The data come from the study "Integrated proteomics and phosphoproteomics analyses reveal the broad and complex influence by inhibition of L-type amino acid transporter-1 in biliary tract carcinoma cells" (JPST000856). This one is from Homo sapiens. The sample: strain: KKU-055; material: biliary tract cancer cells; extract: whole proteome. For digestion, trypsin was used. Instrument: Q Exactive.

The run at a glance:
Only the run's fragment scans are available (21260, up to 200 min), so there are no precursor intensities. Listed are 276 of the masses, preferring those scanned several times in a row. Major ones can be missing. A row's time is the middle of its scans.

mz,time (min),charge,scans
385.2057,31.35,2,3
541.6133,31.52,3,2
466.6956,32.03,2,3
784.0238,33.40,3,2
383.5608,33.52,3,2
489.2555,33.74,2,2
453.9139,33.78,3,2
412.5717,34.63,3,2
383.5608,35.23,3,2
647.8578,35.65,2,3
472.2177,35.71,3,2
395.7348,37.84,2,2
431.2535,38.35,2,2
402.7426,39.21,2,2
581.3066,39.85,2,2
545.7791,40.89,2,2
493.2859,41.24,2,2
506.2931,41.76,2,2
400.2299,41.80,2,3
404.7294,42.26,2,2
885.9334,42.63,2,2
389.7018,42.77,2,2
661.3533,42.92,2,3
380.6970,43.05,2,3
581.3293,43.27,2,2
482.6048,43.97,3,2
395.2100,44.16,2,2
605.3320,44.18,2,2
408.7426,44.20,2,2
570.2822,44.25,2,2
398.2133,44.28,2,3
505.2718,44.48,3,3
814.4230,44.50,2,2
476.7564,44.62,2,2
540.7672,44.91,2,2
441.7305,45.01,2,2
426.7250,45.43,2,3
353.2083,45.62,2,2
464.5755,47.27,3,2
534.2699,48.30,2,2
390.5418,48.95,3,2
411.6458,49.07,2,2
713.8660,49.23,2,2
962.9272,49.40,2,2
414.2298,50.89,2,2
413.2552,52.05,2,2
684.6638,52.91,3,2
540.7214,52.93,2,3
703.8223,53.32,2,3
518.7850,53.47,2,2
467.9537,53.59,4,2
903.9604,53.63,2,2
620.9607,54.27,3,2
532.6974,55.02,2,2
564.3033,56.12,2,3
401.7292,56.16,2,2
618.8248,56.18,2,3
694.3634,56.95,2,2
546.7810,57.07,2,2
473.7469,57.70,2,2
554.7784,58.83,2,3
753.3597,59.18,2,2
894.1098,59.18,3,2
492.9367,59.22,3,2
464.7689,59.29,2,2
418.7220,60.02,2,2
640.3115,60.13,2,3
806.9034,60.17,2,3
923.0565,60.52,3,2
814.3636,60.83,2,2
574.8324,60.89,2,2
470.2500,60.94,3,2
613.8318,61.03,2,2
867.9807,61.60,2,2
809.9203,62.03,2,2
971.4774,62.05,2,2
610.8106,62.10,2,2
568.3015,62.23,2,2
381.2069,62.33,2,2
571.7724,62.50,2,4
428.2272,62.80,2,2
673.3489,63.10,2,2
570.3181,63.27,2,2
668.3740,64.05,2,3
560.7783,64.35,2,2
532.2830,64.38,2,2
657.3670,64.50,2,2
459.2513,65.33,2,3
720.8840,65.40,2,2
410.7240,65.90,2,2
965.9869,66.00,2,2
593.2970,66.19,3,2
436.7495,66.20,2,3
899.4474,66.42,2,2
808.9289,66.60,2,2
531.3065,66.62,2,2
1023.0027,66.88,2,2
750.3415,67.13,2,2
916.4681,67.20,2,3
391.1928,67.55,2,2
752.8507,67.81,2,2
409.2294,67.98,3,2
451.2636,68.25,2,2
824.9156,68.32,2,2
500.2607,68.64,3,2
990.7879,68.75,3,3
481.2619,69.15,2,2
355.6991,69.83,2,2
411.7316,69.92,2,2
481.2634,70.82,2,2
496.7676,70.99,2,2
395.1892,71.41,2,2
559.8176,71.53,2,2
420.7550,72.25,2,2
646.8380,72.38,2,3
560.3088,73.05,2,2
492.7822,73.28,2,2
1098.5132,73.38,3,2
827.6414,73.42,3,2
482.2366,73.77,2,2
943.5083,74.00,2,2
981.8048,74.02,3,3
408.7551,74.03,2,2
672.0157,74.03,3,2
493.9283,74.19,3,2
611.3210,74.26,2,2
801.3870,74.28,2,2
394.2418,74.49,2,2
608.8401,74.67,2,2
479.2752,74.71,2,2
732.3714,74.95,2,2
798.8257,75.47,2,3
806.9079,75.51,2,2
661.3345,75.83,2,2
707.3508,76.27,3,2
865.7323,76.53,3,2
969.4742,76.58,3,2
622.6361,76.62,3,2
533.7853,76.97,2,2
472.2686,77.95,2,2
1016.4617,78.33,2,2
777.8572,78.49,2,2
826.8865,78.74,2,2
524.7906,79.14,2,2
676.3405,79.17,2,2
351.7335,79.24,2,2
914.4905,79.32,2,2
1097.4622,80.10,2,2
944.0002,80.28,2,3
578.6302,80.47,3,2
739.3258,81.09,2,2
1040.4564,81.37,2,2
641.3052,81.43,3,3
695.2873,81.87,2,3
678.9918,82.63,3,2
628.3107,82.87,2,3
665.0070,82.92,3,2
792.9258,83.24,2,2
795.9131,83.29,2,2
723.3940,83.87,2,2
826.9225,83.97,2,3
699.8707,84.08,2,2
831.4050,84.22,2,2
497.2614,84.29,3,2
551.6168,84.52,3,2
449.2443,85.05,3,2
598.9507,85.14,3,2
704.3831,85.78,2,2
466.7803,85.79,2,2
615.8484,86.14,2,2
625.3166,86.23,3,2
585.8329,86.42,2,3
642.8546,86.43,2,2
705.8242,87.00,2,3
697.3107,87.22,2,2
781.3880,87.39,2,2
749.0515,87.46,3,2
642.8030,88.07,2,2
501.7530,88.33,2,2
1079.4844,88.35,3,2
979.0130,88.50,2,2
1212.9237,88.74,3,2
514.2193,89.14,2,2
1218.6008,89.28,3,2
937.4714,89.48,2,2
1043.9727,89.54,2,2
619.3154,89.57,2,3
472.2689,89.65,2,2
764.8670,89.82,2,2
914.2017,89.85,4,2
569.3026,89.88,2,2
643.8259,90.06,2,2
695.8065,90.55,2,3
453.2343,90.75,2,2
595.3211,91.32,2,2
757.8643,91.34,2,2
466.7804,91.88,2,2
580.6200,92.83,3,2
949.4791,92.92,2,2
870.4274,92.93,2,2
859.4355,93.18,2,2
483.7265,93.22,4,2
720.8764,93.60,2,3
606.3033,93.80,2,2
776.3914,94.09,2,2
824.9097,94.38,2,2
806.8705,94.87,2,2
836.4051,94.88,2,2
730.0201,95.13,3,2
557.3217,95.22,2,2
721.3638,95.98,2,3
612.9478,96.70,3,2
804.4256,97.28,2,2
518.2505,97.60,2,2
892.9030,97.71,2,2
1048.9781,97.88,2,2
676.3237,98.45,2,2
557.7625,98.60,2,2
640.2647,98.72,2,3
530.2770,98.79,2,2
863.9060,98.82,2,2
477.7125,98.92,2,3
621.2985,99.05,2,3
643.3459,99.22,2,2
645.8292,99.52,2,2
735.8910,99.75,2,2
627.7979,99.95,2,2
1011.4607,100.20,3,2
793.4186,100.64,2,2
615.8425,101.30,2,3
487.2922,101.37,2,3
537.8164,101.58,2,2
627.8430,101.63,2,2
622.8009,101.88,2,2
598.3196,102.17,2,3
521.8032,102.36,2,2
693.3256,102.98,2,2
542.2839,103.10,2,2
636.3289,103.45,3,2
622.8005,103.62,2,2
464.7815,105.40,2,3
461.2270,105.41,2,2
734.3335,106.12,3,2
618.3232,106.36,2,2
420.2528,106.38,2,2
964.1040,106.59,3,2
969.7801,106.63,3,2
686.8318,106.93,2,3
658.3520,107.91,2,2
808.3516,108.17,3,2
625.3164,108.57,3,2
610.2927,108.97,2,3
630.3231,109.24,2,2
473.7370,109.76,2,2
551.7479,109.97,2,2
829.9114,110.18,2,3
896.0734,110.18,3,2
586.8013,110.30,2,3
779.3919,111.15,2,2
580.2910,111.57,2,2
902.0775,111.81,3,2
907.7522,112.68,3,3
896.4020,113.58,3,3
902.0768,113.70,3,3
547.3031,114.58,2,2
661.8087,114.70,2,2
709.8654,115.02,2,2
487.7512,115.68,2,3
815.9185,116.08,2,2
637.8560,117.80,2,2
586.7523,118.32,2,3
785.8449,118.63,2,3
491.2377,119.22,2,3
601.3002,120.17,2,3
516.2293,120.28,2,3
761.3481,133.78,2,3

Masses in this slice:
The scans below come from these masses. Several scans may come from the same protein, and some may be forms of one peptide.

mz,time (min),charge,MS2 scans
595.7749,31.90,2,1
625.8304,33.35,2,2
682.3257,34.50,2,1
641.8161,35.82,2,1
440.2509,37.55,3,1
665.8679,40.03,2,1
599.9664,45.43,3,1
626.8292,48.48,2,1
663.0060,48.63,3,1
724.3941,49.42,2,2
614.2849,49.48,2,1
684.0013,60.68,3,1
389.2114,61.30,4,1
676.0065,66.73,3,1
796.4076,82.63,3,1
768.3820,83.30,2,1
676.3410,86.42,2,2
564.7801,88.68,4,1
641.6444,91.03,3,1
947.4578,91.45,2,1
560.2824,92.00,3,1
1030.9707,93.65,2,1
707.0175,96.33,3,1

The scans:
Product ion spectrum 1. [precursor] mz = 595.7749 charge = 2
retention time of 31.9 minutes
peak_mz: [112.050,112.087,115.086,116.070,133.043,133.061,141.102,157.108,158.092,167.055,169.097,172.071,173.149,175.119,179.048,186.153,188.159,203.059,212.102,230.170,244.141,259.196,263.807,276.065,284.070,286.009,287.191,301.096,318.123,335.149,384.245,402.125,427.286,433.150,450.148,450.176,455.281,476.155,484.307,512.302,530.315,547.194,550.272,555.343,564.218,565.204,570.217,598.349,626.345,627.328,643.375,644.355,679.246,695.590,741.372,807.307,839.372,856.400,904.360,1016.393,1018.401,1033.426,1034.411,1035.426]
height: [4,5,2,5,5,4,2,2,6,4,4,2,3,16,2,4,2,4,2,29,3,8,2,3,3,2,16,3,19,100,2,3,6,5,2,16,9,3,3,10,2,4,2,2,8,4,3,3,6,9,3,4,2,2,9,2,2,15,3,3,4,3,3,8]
Peptide candidates: {"(+229.16)-GPAGN(+0.98)NDC(+57.02)R": 0.70, "(+229.16)-GPAGNN(+0.98)DC(+57.02)R": 0.25}
The fragments leave the site open.
From: Serine/arginine-rich splicing factor 1 (SRSF1, Q07955)
Labelled peaks, taking the likeliest candidate:
| m/z | ion |
|---|---|
| 112.087 | immonium R-NH3 |
| 133.043 | immonium C(cam) |
| 141.102 | internal-PA-CO |
| 157.108 | y1-H2O |
| 158.092 | y1-NH3 |
| 169.097 | internal-PA |
| 175.119 | y1 |
| 230.170 | tag ion |
| 259.196 | a1 |
| 276.065 | internal-DC(+57.02) |
| 287.191 | b1 |
| 318.123 | y2-NH3 |
| 335.149 | y2 |
| 384.245 | b2 |
| 402.125 | internal-GN(+0.98)ND |
| 427.286 | a3 |
| 433.150 | y3-NH3 |
| 450.176 | y3 |
| 455.281 | b3 |
| 484.307 | a4 |
| 512.302 | b4 |
| 547.194 | y4-NH3 |
| 564.218 | y4 |
| 570.217 | internal-PAGN(+0.98)ND |
| 627.328 | b5 |
| 679.246 | y5 |
| 741.372 | b6 |
| 807.307 | y7 |
| 839.372 | b7-NH3 |
| 856.400 | b7 |
| 904.360 | y8 |

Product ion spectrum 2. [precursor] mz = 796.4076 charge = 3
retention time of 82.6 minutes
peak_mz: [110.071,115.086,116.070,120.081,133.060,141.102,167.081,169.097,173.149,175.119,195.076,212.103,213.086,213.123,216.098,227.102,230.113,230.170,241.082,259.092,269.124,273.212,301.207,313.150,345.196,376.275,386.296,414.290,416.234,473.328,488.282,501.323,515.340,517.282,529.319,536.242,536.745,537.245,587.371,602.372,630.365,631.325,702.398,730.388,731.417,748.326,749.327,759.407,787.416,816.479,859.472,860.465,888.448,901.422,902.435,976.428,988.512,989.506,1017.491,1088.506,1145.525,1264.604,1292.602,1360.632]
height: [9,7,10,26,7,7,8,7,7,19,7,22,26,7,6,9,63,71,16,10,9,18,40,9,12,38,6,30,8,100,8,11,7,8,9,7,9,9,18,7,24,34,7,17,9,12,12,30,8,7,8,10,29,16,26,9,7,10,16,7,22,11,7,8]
Peptide candidates: {"(+229.16)-AISEEEEEVDPNTQNPK(+229.16)": 0.99}
From: Huntingtin (HTT, P42858)
Labelled peaks:
| m/z | ion |
|---|---|
| 230.170 | tag ion |
| 273.212 | a1 |
| 301.207 | b1 |
| 313.150 | internal-PNT |
| 376.275 | y1 |
| 386.296 | a2 |
| 414.290 | b2 |
| 473.328 | y2 |
| 501.323 | b3 |
| 587.371 | y3 |
| 602.372 | a4 |
| 630.365 | b4 |
| 731.417 | a5 |
| 759.407 | b5 |
| 816.479 | y5 |
| 888.448 | b6 |
| 1017.491 | b7 |
| 1360.632 | b10 |

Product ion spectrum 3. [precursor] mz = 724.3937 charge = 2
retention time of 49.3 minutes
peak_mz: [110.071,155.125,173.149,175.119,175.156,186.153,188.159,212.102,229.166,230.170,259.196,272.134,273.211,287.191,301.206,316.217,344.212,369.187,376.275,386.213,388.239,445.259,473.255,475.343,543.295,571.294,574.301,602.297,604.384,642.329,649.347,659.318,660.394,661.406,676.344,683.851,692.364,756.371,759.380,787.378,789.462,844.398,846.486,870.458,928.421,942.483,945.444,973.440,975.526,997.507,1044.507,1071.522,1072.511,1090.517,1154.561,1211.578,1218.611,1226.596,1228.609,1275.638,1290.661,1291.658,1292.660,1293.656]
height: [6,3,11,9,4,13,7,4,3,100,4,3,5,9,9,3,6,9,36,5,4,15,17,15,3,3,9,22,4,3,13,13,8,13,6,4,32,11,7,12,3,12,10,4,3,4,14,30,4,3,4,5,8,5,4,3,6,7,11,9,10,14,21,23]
Peptide candidates: {"(+229.16)-GGEEGQGEVK(+229.16)": 0.99}
From: Cerebellar degeneration-related protein 2-like (CDR2L, Q86X02)
Labelled peaks:
| m/z | ion |
|---|---|
| 230.170 | tag ion |
| 259.196 | a1 |
| 287.191 | b1 |
| 316.217 | a2 |
| 344.212 | b2 |
| 376.275 | y1 |
| 445.259 | a3 |
| 473.255 | b3 |
| 475.343 | y2 |
| 574.301 | a4 |
| 602.297 | b4 |
| 604.384 | y3 |
| 659.318 | b5 |
| 661.406 | y4 |
| 759.380 | a6 |
| 787.378 | b6 |
| 789.462 | y5 |
| 844.398 | b7 |
| 846.486 | y6 |
| 945.444 | a8 |
| 973.440 | b8 |
| 975.526 | y7 |
| 1044.507 | a9 |
| 1072.511 | b9 |

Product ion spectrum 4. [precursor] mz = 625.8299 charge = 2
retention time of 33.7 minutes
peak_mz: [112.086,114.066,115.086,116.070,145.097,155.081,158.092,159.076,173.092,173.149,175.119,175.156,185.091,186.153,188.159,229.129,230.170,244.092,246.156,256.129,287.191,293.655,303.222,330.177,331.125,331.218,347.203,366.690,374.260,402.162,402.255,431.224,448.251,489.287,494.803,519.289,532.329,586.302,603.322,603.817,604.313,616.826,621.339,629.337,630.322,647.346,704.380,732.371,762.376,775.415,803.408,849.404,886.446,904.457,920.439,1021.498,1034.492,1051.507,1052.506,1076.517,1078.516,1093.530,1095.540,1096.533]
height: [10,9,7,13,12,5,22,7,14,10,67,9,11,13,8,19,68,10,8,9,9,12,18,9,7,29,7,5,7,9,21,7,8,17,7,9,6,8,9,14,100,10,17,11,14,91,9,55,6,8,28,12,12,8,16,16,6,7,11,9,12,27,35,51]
Peptide candidates: {"(+229.16)-TASDQATTAR": 0.99}
From: Eukaryotic translation initiation factor 4E type 2 (EIF4E2, O60573)
Labelled peaks:
| m/z | ion |
|---|---|
| 112.086 | immonium R-NH3 |
| 145.097 | internal-AT-CO |
| 155.081 | internal-AT-H2O |
| 158.092 | y1-NH3 |
| 159.076 | internal-AS |
| 173.092 | internal-AT |
| 175.119 | y1 |
| 229.129 | y2-NH3 |
| 230.170 | tag ion |
| 244.092 | internal-DQ |
| 246.156 | y2 |
| 303.222 | a1 |
| 330.177 | y3-NH3 |
| 331.125 | internal-SDQ |
| 331.218 | b1 |
| 347.203 | y3 |
| 374.260 | a2 |
| 402.162 | internal-ASDQ |
| 402.255 | b2 |
| 431.224 | y4-NH3 |
| 448.251 | y4 |
| 489.287 | b3 |
| 519.289 | y5 |
| 586.302 | b4-H2O |
| 604.313 | b4 |
| 616.826 | precursor-H2O++ |
| 629.337 | y6-H2O |
| 630.322 | y6-NH3 |
| 647.346 | y6 |
| 704.380 | a5 |
| 732.371 | b5 |
| 762.376 | y7 |
| 775.415 | a6 |
| 803.408 | b6 |
| 849.404 | y8 |
| 886.446 | b7-H2O |
| 904.457 | b7 |
| 920.439 | y9 |

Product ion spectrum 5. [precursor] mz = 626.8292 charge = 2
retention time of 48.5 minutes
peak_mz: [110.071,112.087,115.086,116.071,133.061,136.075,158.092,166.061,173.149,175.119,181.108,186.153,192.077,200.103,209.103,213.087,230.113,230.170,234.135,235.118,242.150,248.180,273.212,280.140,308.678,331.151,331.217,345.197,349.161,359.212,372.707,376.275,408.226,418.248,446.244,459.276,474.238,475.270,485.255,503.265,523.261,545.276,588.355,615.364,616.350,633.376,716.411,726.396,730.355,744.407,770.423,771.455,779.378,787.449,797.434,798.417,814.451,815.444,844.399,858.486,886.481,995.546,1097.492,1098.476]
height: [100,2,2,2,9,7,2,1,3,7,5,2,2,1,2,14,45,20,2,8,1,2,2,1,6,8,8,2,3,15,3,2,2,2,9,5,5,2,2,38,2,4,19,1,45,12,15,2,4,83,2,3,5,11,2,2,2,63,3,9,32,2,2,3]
Peptide candidates: {"(+229.16)-ESGLQAAHPN": 0.99}
From: Tubulin--tyrosine ligase-like protein 12 (TTLL12, Q14166)
Labelled peaks:
| m/z | ion |
|---|---|
| 110.071 | immonium H |
| 133.061 | y1 |
| 181.108 | internal-AH-CO |
| 200.103 | internal-QA |
| 209.103 | internal-AH |
| 213.087 | y2-NH3 |
| 230.113 | y2 |
| 230.170 | tag ion |
| 235.118 | internal-HP |
| 242.150 | internal-LQ |
| 280.140 | internal-AAH |
| 331.217 | a1 |
| 349.161 | y3-H2O |
| 359.212 | b1 |
| 418.248 | a2 |
| 446.244 | b2 |
| 475.270 | a3 |
| 485.255 | b3-H2O |
| 503.265 | b3 |
| 588.355 | a4 |
| 616.350 | b4 |
| 716.411 | a5 |
| 726.396 | b5-H2O |
| 744.407 | b5 |
| 787.449 | a6 |
| 797.434 | b6-H2O |
| 798.417 | b6-NH3 |
| 815.444 | b6 |
| 858.486 | a7 |
| 886.481 | b7 |

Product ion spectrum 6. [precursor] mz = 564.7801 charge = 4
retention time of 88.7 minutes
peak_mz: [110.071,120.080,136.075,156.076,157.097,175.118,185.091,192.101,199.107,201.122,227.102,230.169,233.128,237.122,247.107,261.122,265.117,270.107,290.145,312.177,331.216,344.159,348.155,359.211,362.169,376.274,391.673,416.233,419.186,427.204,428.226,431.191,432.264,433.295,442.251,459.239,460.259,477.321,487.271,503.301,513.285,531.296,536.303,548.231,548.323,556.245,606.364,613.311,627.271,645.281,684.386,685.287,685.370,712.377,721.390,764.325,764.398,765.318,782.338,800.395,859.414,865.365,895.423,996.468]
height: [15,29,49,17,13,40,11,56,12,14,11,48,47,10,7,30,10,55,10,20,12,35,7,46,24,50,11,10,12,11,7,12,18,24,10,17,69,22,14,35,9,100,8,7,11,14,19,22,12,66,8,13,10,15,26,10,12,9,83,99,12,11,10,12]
Peptide candidates: {"(+229.16)-ETAPGDISPYTIPEEDRH": 0.99}
From: Importin-7 (IPO7, O95373)
Labelled peaks:
| m/z | ion |
|---|---|
| 110.071 | immonium H |
| 136.075 | immonium Y |
| 156.076 | y1 |
| 157.097 | internal-SP-CO |
| 185.091 | internal-SP |
| 199.107 | internal-PE-CO |
| 201.122 | internal-IS |
| 227.102 | internal-PE |
| 230.169 | tag ion |
| 233.128 | internal-PY-CO |
| 237.122 | internal-YT-CO |
| 247.107 | internal-YT-H2O |
| 261.122 | internal-PY |
| 265.117 | internal-YT |
| 270.107 | internal-PGD |
| 312.177 | y2 |
| 331.216 | a1 |
| 344.159 | internal-PYT-H2O |
| 348.155 | internal-SPY |
| 359.211 | b1 |
| 362.169 | internal-PYT |
| 391.673 | y6++ |
| 427.204 | y3 |
| 432.264 | a2 |
| 442.251 | b2-H2O |
| 460.259 | b2 |
| 503.301 | a3 |
| 513.285 | b3-H2O |
| 531.296 | b3 |
| 556.245 | y4 |
| 627.271 | internal-PEEDR |
| 685.287 | y5 |
| 685.370 | b5 |
| 764.325 | y6-H2O |
| 765.318 | y6-NH3 |
| 782.338 | y6 |
| 800.395 | b6 |
| 895.423 | y7 |
| 996.468 | y8 |

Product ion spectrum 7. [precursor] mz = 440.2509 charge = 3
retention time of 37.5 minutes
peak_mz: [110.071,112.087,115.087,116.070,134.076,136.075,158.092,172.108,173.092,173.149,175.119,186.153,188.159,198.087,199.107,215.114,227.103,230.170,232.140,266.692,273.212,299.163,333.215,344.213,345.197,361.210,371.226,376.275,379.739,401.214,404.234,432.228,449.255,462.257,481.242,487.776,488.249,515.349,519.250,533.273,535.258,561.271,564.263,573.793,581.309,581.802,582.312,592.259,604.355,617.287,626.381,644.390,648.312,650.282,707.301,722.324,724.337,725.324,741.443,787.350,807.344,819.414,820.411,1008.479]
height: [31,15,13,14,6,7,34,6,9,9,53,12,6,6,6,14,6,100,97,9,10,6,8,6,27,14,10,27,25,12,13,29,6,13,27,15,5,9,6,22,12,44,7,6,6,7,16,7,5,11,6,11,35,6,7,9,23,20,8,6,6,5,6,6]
Peptide candidates: {"(+229.16)-DSEPERK(+229.16)": 0.95}
From: Zinc finger protein 638 (ZNF638, Q14966)
Labelled peaks:
| m/z | ion |
|---|---|
| 112.087 | immonium R-NH3 |
| 230.170 | tag ion |
| 266.692 | y2++ |
| 345.197 | b1 |
| 371.226 | y4-NH3++ |
| 376.275 | y1 |
| 379.739 | y4++ |
| 404.234 | a2 |
| 432.228 | b2 |
| 487.776 | y6++ |
| 515.349 | y2-NH3 |
| 533.273 | a3 |
| 561.271 | b3 |
| 644.390 | y3-NH3 |
| 741.443 | y4-NH3 |

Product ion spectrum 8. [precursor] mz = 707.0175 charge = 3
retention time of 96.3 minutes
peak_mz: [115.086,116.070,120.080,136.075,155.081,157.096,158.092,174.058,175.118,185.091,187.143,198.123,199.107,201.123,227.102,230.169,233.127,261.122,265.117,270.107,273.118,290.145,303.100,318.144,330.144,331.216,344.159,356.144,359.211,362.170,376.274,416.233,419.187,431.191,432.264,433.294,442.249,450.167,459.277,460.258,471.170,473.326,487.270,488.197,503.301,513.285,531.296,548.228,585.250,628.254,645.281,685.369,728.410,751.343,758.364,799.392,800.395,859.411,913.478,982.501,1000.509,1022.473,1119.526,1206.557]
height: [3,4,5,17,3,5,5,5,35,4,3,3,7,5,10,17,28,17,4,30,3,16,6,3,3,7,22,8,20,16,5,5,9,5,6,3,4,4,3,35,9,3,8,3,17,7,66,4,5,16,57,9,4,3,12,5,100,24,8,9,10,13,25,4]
Compared with scan 6, this peptide measures about 137.06 Da lighter. Shared peaks include scan 6's b1, b2, b3, b5 and b6. Shifted by that mass: scan 6's y2 to 175.118 (y1 here), y3 to 290.145 (y2 here), y4 to 419.187 (y3 here), y5 to 548.228 (y4 here), y6 to 645.281 (y5 here).
Peptide candidates: {"(+229.16)-ETAPGDISPYTIPEEDR": 0.99}
From: Importin-7 (IPO7, O95373)
Labelled peaks:
| m/z | ion |
|---|---|
| 136.075 | immonium Y |
| 155.081 | internal-PG |
| 157.096 | internal-SP-CO |
| 158.092 | y1-NH3 |
| 175.118 | y1 |
| 185.091 | internal-SP |
| 199.107 | internal-PE-CO |
| 201.123 | internal-IS |
| 227.102 | internal-PE |
| 230.169 | tag ion |
| 233.127 | internal-PY-CO |
| 261.122 | internal-PY |
| 265.117 | internal-YT |
| 270.107 | internal-PGD |
| 273.118 | y2-NH3 |
| 290.145 | y2 |
| 331.216 | a1 |
| 344.159 | internal-PYT-H2O |
| 356.144 | internal-PEE |
| 359.211 | b1 |
| 362.170 | internal-PYT |
| 419.187 | y3 |
| 432.264 | a2 |
| 442.249 | b2-H2O |
| 460.258 | b2 |
| 471.170 | internal-PEED |
| 503.301 | a3 |
| 513.285 | b3-H2O |
| 531.296 | b3 |
| 548.228 | y4 |
| 628.254 | y5-NH3 |
| 645.281 | y5 |
| 685.369 | b5 |
| 758.364 | y6 |
| 800.395 | b6 |
| 859.411 | y7 |
| 913.478 | b7 |
| 982.501 | b8-H2O |
| 1000.509 | b8 |
| 1022.473 | y8 |
| 1119.526 | y9 |
| 1206.557 | y10 |

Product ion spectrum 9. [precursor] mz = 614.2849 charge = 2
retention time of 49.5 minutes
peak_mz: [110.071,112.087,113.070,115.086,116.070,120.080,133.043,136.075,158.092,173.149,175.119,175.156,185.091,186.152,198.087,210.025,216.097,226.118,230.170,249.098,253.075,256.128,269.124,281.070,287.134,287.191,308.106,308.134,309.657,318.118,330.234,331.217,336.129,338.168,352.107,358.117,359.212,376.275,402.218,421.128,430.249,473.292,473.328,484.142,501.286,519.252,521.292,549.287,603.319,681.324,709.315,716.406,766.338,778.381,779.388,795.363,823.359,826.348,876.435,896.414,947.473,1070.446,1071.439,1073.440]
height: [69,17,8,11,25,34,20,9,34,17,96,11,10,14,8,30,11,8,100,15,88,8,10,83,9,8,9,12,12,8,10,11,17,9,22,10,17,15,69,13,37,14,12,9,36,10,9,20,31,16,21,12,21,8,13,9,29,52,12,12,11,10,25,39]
Peptide candidates: {"(+229.16)-GDFC(+57.02)GGTER": 0.99}
From: Protein Mis18-beta (OIP5, O43482)
Labelled peaks:
| m/z | ion |
|---|---|
| 112.087 | immonium R-NH3 |
| 120.080 | immonium F |
| 133.043 | immonium C(cam) |
| 158.092 | y1-NH3 |
| 175.119 | y1 |
| 198.087 | internal-GGT-H2O |
| 216.097 | internal-GGT |
| 230.170 | tag ion |
| 287.134 | y2-NH3 |
| 287.191 | b1 |
| 402.218 | b2 |
| 519.252 | y5 |
| 521.292 | a3 |
| 549.287 | b3 |
| 681.324 | a4 |
| 709.315 | b4 |
| 766.338 | b5 |
| 795.363 | a6 |
| 823.359 | b6 |
| 826.348 | y7 |

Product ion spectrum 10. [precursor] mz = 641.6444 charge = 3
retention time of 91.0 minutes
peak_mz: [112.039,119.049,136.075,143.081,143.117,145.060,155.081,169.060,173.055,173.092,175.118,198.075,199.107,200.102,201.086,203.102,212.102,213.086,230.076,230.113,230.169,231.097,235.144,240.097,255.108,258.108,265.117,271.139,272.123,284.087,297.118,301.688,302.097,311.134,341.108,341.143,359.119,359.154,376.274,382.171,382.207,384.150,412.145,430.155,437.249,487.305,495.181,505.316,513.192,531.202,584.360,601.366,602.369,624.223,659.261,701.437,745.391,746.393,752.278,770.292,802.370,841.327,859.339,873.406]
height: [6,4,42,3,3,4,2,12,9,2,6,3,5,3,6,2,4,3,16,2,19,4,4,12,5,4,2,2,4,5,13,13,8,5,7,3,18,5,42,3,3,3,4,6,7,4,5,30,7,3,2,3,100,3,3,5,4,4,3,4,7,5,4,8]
Peptide candidates: {"(+42.01)-SGDGATEQAAEYVPEK(+229.16)": 0.99}
From: Cleavage stimulation factor subunit 3 (CSTF3, Q12996)
Labelled peaks:
| m/z | ion |
|---|---|
| 136.075 | immonium Y |
| 143.081 | internal-AA |
| 145.060 | internal-GD-CO |
| 155.081 | internal-AT-H2O |
| 169.060 | b2-H2O |
| 173.055 | internal-GD |
| 173.092 | internal-AT |
| 200.102 | internal-QA |
| 201.086 | internal-AE |
| 203.102 | internal-TE-CO |
| 212.102 | internal-GAT-H2O |
| 213.086 | internal-TE-H2O |
| 230.076 | internal-GDG |
| 230.113 | internal-GAT |
| 230.169 | tag ion |
| 231.097 | internal-TE |
| 240.097 | internal-EQ-H2O |
| 258.108 | internal-EQ |
| 271.139 | internal-QAA |
| 272.123 | internal-AAE |
| 284.087 | b3-H2O |
| 301.688 | y3++ |
| 302.097 | b3 |
| 341.108 | b4-H2O |
| 341.143 | internal-TEQ-H2O |
| 359.119 | b4 |
| 359.154 | internal-TEQ |
| 376.274 | y1 |
| 412.145 | b5-H2O |
| 430.155 | b5 |
| 487.305 | y2-H2O |
| 505.316 | y2 |
| 513.192 | b6-H2O |
| 531.202 | b6 |
| 584.360 | y3-H2O |
| 602.369 | y3 |
| 701.437 | y4 |
| 770.292 | b8-H2O |
| 841.327 | b9-H2O |
| 859.339 | b9 |

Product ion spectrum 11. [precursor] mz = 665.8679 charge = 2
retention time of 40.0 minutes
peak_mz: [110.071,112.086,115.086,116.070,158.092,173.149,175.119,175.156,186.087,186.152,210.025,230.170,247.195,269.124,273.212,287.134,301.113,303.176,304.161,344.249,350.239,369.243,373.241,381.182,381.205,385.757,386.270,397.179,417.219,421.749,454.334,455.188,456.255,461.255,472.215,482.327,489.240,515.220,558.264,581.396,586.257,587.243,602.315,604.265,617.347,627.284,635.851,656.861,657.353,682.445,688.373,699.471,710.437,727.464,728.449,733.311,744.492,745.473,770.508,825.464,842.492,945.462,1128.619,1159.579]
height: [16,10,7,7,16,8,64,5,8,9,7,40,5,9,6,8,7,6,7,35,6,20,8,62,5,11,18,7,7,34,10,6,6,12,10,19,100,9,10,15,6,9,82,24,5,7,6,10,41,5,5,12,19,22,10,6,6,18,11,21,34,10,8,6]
Peptide candidates: {"(+229.16)-RIVEN(+0.98)GQER": 0.99}
From: DnaJ homolog subfamily B member 6 (DNAJB6, O75190) (or a close relative)
Labelled peaks:
| m/z | ion |
|---|---|
| 112.086 | immonium R-NH3 |
| 158.092 | y1-NH3 |
| 175.119 | y1 |
| 186.087 | internal-GQ |
| 230.170 | tag ion |
| 287.134 | y2-NH3 |
| 301.113 | internal-N(+0.98)GQ |
| 304.161 | y2 |
| 386.270 | b1 |
| 421.749 | b5++ |
| 472.215 | y4-NH3 |
| 482.327 | b2-NH3 |
| 489.240 | y4 |
| 581.396 | b3-NH3 |
| 586.257 | y5-H2O |
| 587.243 | y5-NH3 |
| 604.265 | y5 |
| 656.861 | precursor-H2O++ |
| 657.353 | precursor-NH3++ |
| 699.471 | a4 |
| 710.437 | b4-NH3 |
| 727.464 | b4 |
| 733.311 | y6 |
| 825.464 | b5-NH3 |
| 842.492 | b5 |
| 945.462 | y8 |

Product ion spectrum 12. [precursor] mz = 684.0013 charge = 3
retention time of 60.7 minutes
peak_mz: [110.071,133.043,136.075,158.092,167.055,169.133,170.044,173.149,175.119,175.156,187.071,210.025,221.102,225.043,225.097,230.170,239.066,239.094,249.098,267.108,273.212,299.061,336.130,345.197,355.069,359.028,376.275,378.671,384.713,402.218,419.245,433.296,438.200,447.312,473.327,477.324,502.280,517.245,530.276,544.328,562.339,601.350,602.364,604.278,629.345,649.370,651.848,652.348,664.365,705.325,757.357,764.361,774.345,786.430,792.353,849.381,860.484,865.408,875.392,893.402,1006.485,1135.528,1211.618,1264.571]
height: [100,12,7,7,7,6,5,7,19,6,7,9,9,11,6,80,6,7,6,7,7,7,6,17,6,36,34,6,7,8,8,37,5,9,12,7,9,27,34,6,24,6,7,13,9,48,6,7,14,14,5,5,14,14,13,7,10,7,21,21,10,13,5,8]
Peptide candidates: {"(+229.16)-DGDSTSTLEEHSEGK(+229.16)": 0.99}
From: Huntingtin (HTT, P42858)
Labelled peaks:
| m/z | ion |
|---|---|
| 110.071 | immonium H |
| 187.071 | internal-EG |
| 225.097 | internal-HS |
| 230.170 | tag ion |
| 249.098 | internal-EH-H2O |
| 267.108 | internal-EH |
| 345.197 | b1 |
| 376.275 | y1 |
| 384.713 | y5-H2O++ |
| 402.218 | b2 |
| 433.296 | y2 |
| 517.245 | b3 |
| 544.328 | y3-H2O |
| 562.339 | y3 |
| 604.278 | b4 |
| 649.370 | y4 |
| 705.325 | b5 |
| 764.361 | a6 |
| 774.345 | b6-H2O |
| 786.430 | y5 |
| 792.353 | b6 |
| 865.408 | a7 |
| 875.392 | b7-H2O |
| 893.402 | b7 |
| 1006.485 | b8 |
| 1135.528 | b9 |
| 1264.571 | b10 |

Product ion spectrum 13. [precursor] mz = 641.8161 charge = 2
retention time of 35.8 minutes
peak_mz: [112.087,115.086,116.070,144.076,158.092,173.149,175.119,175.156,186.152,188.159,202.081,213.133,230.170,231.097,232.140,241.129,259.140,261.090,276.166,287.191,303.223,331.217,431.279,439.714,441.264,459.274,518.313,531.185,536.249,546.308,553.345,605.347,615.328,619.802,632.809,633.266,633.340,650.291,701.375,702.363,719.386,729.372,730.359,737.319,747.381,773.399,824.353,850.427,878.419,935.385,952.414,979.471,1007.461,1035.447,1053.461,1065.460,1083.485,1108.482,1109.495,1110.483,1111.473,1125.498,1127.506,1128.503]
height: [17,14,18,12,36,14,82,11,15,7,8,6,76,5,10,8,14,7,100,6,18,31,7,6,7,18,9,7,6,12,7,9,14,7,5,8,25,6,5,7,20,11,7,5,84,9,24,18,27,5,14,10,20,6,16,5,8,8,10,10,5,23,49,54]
Peptide candidates: {"(+229.16)-TQSSNMETR": 0.99}
From: Engulfment and cell motility protein 2 (ELMO2, Q96JJ3)
Labelled peaks:
| m/z | ion |
|---|---|
| 112.087 | immonium R-NH3 |
| 158.092 | y1-NH3 |
| 175.119 | y1 |
| 202.081 | internal-SN |
| 230.170 | tag ion |
| 231.097 | internal-ET |
| 259.140 | y2-NH3 |
| 261.090 | internal-ME |
| 276.166 | y2 |
| 303.223 | a1 |
| 331.217 | b1 |
| 431.279 | a2 |
| 441.264 | b2-H2O |
| 459.274 | b2 |
| 518.313 | a3 |
| 536.249 | y4 |
| 546.308 | b3 |
| 605.347 | a4 |
| 615.328 | b4-H2O |
| 632.809 | precursor-H2O++ |
| 633.266 | y5-NH3 |
| 633.340 | b4 |
| 650.291 | y5 |
| 719.386 | a5 |
| 729.372 | b5-H2O |
| 730.359 | b5-NH3 |
| 737.319 | y6 |
| 747.381 | b5 |
| 824.353 | y7 |
| 850.427 | a6 |
| 878.419 | b6 |
| 935.385 | y8-NH3 |
| 952.414 | y8 |
| 979.471 | a7 |
| 1007.461 | b7 |

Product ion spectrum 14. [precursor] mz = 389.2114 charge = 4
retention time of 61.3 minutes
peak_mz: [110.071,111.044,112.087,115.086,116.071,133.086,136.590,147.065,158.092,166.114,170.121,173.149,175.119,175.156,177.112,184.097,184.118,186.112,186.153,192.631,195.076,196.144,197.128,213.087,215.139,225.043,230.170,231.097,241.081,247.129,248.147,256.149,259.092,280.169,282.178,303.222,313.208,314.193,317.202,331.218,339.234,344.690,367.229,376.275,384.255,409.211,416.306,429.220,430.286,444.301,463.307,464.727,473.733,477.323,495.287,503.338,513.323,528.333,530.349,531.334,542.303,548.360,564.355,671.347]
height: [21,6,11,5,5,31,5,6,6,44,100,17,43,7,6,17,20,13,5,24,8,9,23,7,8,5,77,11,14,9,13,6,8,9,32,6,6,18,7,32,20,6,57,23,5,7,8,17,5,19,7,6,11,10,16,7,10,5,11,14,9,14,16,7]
Peptide candidates: {"(+229.16)-HQIEEELDRR": 0.99}
From: Huntingtin (HTT, P42858)
Labelled peaks:
| m/z | ion |
|---|---|
| 110.071 | immonium H |
| 112.087 | immonium R-NH3 |
| 158.092 | y1-NH3 |
| 166.114 | y2++ |
| 175.119 | y1 |
| 184.118 | b1++ |
| 230.170 | tag ion |
| 248.147 | b2++ |
| 280.169 | y4++ |
| 313.208 | y2-H2O |
| 314.193 | y2-NH3 |
| 331.218 | y2 |
| 339.234 | a1 |
| 344.690 | y5++ |
| 367.229 | b1 |
| 409.211 | y6++ |
| 429.220 | y3-NH3 |
| 464.727 | y7-H2O++ |
| 473.733 | y7++ |
| 495.287 | b2 |
| 542.303 | y4-NH3 |
| 671.347 | y5-NH3 |

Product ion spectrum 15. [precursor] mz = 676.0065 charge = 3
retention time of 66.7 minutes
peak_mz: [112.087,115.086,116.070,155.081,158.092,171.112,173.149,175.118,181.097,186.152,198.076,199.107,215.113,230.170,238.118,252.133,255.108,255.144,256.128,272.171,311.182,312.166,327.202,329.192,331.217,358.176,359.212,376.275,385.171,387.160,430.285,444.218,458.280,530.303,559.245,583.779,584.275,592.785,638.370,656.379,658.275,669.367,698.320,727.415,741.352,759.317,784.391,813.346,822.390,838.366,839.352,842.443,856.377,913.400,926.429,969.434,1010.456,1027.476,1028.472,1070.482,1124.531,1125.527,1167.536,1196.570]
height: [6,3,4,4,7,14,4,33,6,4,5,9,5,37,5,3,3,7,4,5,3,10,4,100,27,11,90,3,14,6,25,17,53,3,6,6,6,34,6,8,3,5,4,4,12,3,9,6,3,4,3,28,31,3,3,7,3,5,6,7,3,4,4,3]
Peptide candidates: {"(+229.16)-EVPTADPTGVDRDDGPR": 0.99}
From: Protein LRATD2 (LRATD2, Q96KN1)
Labelled peaks:
| m/z | ion |
|---|---|
| 112.087 | immonium R-NH3 |
| 155.081 | internal-GP |
| 158.092 | y1-NH3 |
| 171.112 | internal-PT-CO |
| 175.118 | y1 |
| 181.097 | internal-PT-H2O |
| 199.107 | internal-PT |
| 230.170 | tag ion |
| 238.118 | internal-PTG-H2O |
| 255.144 | y2-NH3 |
| 256.128 | internal-PTG |
| 272.171 | y2 |
| 311.182 | y3-H2O |
| 312.166 | y3-NH3 |
| 329.192 | y3 |
| 331.217 | a1 |
| 358.176 | y6++ |
| 359.212 | b1 |
| 385.171 | internal-PTAD |
| 387.160 | internal-DRD |
| 430.285 | a2 |
| 444.218 | y4 |
| 458.280 | b2 |
| 559.245 | y5 |
| 583.779 | y11-H2O++ |
| 584.275 | y11-NH3++ |
| 592.785 | y11++ |
| 638.370 | b4-H2O |
| 656.379 | b4 |
| 698.320 | y6-NH3 |
| 727.415 | b5 |
| 813.346 | y7-NH3 |
| 842.443 | b6 |
| 969.434 | y9-NH3 |
| 1070.482 | y10-NH3 |
| 1167.536 | y11-NH3 |

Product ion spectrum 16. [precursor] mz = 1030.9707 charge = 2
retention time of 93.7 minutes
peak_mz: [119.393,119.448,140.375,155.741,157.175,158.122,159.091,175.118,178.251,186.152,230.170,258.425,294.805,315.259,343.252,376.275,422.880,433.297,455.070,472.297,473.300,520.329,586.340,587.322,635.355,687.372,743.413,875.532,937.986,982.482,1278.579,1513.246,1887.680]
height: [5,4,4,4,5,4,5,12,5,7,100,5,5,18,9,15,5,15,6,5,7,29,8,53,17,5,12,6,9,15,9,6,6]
Peptide candidates: no reliable match

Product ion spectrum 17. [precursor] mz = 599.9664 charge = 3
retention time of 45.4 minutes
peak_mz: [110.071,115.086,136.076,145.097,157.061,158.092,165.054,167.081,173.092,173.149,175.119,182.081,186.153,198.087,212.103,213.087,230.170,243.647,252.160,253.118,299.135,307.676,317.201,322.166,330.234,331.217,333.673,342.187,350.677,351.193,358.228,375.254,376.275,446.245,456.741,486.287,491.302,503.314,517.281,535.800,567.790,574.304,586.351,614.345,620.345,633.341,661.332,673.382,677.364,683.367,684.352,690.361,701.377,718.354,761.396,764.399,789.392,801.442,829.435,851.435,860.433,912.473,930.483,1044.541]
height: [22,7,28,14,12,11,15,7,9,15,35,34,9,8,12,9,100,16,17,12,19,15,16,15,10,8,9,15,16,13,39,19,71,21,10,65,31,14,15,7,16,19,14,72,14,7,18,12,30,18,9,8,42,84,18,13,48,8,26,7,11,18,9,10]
Peptide candidates: {"(+229.16)-SEAGSGAASSSGEDK(+229.16)": 0.99}
From: M-phase inducer phosphatase 2 (CDC25B, P30305)
Labelled peaks:
| m/z | ion |
|---|---|
| 230.170 | tag ion |
| 317.201 | b1 |
| 376.275 | y1 |
| 446.245 | b2 |
| 491.302 | y2 |
| 517.281 | b3 |
| 574.304 | b4 |
| 620.345 | y3 |
| 633.341 | a5 |
| 661.332 | b5 |
| 677.364 | y4 |
| 690.361 | a6 |
| 718.354 | b6 |
| 761.396 | a7 |
| 764.399 | y5 |
| 789.392 | b7 |
| 851.435 | y6 |
| 860.433 | b8 |

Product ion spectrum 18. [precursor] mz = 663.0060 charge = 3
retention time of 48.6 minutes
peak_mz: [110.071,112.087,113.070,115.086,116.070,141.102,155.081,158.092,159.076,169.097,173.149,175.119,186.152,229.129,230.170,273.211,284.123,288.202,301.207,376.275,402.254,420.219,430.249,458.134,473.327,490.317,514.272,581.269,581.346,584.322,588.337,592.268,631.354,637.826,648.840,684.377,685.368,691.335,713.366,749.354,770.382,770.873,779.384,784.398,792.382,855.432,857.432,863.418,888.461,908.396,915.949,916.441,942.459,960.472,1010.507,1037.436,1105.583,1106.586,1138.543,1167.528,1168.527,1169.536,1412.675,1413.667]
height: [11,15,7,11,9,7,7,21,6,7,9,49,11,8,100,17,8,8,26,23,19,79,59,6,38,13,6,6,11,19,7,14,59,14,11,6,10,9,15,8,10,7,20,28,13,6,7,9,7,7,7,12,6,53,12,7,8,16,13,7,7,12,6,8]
Peptide candidates: no confident match

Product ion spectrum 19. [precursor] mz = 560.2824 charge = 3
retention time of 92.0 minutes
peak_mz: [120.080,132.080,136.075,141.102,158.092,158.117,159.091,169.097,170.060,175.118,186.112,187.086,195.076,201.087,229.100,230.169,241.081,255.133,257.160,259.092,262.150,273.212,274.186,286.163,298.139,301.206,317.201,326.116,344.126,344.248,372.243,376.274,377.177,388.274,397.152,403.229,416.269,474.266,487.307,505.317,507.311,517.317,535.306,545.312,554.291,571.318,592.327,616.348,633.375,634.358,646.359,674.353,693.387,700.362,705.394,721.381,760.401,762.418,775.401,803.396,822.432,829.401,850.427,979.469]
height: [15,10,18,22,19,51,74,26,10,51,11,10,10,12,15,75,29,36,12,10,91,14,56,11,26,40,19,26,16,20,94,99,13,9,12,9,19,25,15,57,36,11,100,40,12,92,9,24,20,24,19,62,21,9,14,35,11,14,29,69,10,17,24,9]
Peptide candidates: {"(+229.16)-AAYWEEEPAEVR": 0.99}
From: SEC23-interacting protein (SEC23IP, Q9Y6Y8)
Labelled peaks:
| m/z | ion |
|---|---|
| 136.075 | immonium Y |
| 141.102 | internal-PA-CO |
| 158.092 | y1-NH3 |
| 159.091 | immonium W |
| 169.097 | internal-PA |
| 175.118 | y1 |
| 201.087 | internal-AE |
| 230.169 | tag ion |
| 241.081 | internal-EE-H2O |
| 257.160 | y2-NH3 |
| 259.092 | internal-EE |
| 273.212 | a1 |
| 274.186 | y2 |
| 286.163 | y5++ |
| 298.139 | internal-EPA |
| 301.206 | b1 |
| 344.248 | a2 |
| 372.243 | b2 |
| 403.229 | y3 |
| 474.266 | y4 |
| 507.311 | a3 |
| 535.306 | b3 |
| 554.291 | y5-NH3 |
| 571.318 | y5 |
| 693.387 | a4 |
| 700.362 | y6 |
| 721.381 | b4 |
| 822.432 | a5 |
| 829.401 | y7 |
| 850.427 | b5 |
| 979.469 | b6 |

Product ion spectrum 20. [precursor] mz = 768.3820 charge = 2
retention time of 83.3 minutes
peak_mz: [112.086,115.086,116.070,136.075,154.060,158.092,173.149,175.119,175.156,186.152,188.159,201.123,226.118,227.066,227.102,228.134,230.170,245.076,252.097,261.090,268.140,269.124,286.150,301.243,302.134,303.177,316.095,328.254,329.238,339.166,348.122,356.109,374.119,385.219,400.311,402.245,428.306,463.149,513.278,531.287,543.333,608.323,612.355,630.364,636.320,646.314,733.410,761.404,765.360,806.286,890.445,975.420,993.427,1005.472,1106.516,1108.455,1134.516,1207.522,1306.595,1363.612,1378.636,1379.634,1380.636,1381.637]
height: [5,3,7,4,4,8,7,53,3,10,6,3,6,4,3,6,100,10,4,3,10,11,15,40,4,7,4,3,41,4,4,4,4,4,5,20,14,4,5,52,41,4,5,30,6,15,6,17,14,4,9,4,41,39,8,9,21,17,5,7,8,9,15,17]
Peptide candidates: {"(+229.16)-VVDSMEDEVQR": 0.99}
From: Phenylalanine--tRNA ligase alpha subunit (FARSA, Q9Y285)
Labelled peaks:
| m/z | ion |
|---|---|
| 112.086 | immonium R-NH3 |
| 158.092 | y1-NH3 |
| 175.119 | y1 |
| 227.066 | internal-ED-H2O |
| 228.134 | internal-VQ |
| 230.170 | tag ion |
| 245.076 | internal-ED |
| 261.090 | internal-ME |
| 286.150 | y2-NH3 |
| 301.243 | a1 |
| 302.134 | internal-VDS |
| 303.177 | y2 |
| 329.238 | b1 |
| 348.122 | internal-SME |
| 356.109 | internal-EDE-H2O |
| 374.119 | internal-EDE |
| 385.219 | y3-NH3 |
| 400.311 | a2 |
| 402.245 | y3 |
| 428.306 | b2 |
| 463.149 | internal-DSME |
| 513.278 | y4-H2O |
| 531.287 | y4 |
| 543.333 | b3 |
| 612.355 | b4-H2O |
| 630.364 | b4 |
| 646.314 | y5 |
| 733.410 | a5 |
| 761.404 | b5 |
| 890.445 | b6 |
| 975.420 | y8-H2O |
| 993.427 | y8 |
| 1005.472 | b7 |
| 1106.516 | a8 |
| 1108.455 | y9 |
| 1134.516 | b8 |
| 1207.522 | y10 |

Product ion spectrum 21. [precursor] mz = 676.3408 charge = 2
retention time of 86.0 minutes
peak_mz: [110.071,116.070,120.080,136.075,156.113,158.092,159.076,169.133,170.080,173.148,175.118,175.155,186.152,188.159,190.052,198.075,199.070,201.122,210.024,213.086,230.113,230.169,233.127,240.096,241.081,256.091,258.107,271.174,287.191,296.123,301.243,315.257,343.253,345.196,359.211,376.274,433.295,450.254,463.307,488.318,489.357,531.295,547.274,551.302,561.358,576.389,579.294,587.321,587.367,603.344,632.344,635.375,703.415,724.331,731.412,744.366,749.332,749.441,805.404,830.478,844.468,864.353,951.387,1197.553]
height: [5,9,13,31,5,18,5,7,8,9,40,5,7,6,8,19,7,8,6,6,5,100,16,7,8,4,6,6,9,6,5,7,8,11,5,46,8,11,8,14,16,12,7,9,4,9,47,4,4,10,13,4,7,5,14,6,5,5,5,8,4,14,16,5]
Peptide candidates: {"(+229.16)-MGESDDSILR": 0.99}
From: Small ribosomal subunit protein eS21 (RPS21, P63220)
Labelled peaks:
| m/z | ion |
|---|---|
| 158.092 | y1-NH3 |
| 175.118 | y1 |
| 230.169 | tag ion |
| 271.174 | y2-NH3 |
| 488.318 | y4 |
| 547.274 | b3 |
| 603.344 | y5 |
| 749.332 | b5 |
| 805.404 | y7 |
| 864.353 | b6 |
| 951.387 | b7 |

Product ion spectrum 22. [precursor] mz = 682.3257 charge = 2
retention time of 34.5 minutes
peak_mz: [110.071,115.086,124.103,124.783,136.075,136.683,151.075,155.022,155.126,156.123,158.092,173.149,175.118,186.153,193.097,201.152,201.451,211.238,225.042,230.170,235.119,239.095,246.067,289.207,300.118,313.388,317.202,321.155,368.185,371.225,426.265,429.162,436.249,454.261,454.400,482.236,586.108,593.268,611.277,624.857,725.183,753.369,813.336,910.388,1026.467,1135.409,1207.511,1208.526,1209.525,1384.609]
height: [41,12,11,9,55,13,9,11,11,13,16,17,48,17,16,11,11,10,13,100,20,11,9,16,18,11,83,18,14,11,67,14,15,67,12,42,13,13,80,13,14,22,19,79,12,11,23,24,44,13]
Peptide candidates: {"(+229.16)-SHPSDESGYR": 0.99}
From: a variant or close relative of Periphilin-1 (PPHLN1, Q8NEY8)
Labelled peaks:
| m/z | ion |
|---|---|
| 110.071 | immonium H |
| 136.075 | immonium Y |
| 158.092 | y1-NH3 |
| 175.118 | y1 |
| 230.170 | tag ion |
| 235.119 | internal-HP |
| 289.207 | a1 |
| 300.118 | internal-PSD |
| 317.202 | b1 |
| 321.155 | y2-NH3 |
| 368.185 | b5-H2O++ |
| 426.265 | a2 |
| 429.162 | internal-PSDE |
| 436.249 | b2-H2O |
| 454.261 | b2 |
| 482.236 | y4 |
| 593.268 | y5-H2O |
| 611.277 | y5 |
| 753.369 | b5 |
| 813.336 | y7 |
| 910.388 | y8 |
| 1026.467 | b8 |

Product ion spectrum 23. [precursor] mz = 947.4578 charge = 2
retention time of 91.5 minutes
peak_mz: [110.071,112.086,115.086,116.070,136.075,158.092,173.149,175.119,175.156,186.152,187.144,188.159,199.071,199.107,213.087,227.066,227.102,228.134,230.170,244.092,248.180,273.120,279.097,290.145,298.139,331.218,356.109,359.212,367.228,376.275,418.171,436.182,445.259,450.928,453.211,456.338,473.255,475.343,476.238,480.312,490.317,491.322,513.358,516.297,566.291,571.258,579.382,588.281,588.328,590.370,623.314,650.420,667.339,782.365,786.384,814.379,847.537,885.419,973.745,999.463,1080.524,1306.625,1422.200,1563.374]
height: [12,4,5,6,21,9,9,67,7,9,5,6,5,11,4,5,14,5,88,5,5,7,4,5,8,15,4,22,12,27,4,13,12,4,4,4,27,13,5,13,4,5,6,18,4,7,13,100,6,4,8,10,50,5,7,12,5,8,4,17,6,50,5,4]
Peptide candidates: {"(+229.16)-ENDPEANIDTIYDR": 0.99}
From: Zinc finger protein 638 (ZNF638, Q14966)
Labelled peaks:
| m/z | ion |
|---|---|
| 112.086 | immonium R-NH3 |
| 136.075 | immonium Y |
| 158.092 | y1-NH3 |
| 175.119 | y1 |
| 199.107 | internal-PE-CO |
| 213.087 | internal-DP |
| 227.102 | internal-PE |
| 228.134 | internal-NI |
| 230.170 | tag ion |
| 273.120 | y2-NH3 |
| 279.097 | internal-YD |
| 290.145 | y2 |
| 298.139 | internal-PEA |
| 331.218 | a1 |
| 359.212 | b1 |
| 436.182 | y3-NH3 |
| 445.259 | a2 |
| 453.211 | y3 |
| 473.255 | b2 |
| 566.291 | y4 |
| 571.258 | b3-NH3 |
| 588.281 | b3 |
| 667.339 | y5 |
| 782.365 | y6 |
| 786.384 | a5 |
| 814.379 | b5 |
| 885.419 | b6 |
| 999.463 | b7 |
| 1080.524 | y9 |
| 1306.625 | y11 |

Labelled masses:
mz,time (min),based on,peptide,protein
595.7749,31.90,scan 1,(+229.16)-GPAGN(+0.98)NDC(+57.02)R (site uncertain),SRSF1
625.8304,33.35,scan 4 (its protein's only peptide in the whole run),(+229.16)-TASDQATTAR,EIF4E2 (rests on one peptide)
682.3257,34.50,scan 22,(+229.16)-SHPSDESGYR,a variant or close relative of PPHLN1
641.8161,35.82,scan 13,(+229.16)-TQSSNMETR,ELMO2
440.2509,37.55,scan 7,(+229.16)-DSEPERK(+229.16),ZNF638
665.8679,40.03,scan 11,(+229.16)-RIVEN(+0.98)GQER,DNAJB6 (or a close relative)
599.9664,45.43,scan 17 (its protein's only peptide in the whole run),(+229.16)-SEAGSGAASSSGEDK(+229.16),CDC25B (rests on one peptide)
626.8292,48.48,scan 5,(+229.16)-ESGLQAAHPN,TTLL12
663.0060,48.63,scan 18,no label,-
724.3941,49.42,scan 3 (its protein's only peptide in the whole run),(+229.16)-GGEEGQGEVK(+229.16),CDR2L (rests on one peptide)
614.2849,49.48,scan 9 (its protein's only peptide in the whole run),(+229.16)-GDFC(+57.02)GGTER,OIP5 (rests on one peptide)
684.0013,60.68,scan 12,(+229.16)-DGDSTSTLEEHSEGK(+229.16),HTT
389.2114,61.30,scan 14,(+229.16)-HQIEEELDRR,HTT
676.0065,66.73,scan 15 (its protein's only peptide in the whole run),(+229.16)-EVPTADPTGVDRDDGPR,LRATD2 (rests on one peptide)
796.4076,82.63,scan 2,(+229.16)-AISEEEEEVDPNTQNPK(+229.16),HTT
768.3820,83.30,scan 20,(+229.16)-VVDSMEDEVQR,FARSA
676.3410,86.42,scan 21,(+229.16)-MGESDDSILR,RPS21
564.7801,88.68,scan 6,(+229.16)-ETAPGDISPYTIPEEDRH,IPO7
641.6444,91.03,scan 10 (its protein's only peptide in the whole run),(+42.01)-SGDGATEQAAEYVPEK(+229.16),CSTF3 (rests on one peptide)
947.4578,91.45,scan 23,(+229.16)-ENDPEANIDTIYDR,ZNF638
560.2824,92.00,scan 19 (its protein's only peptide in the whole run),(+229.16)-AAYWEEEPAEVR,SEC23IP (rests on one peptide)
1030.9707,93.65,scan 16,no label,-
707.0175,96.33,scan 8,(+229.16)-ETAPGDISPYTIPEEDR,IPO7

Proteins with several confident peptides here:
- Scans 2, 12 and 14: 3 peptides of Huntingtin (HTT, P42858). These scans cover residues 1716-1730, 2338-2354 and 3101-3110 of its 3142 residues.
- Scans 6 and 8: 2 peptides of Importin-7 (IPO7, O95373). These scans cover residues 72-89 of its 1038 residues.
- Scans 7 and 23: 2 peptides of Zinc finger protein 638 (ZNF638, Q14966). These scans cover residues 996-1009 and 1892-1898 of its 1978 residues.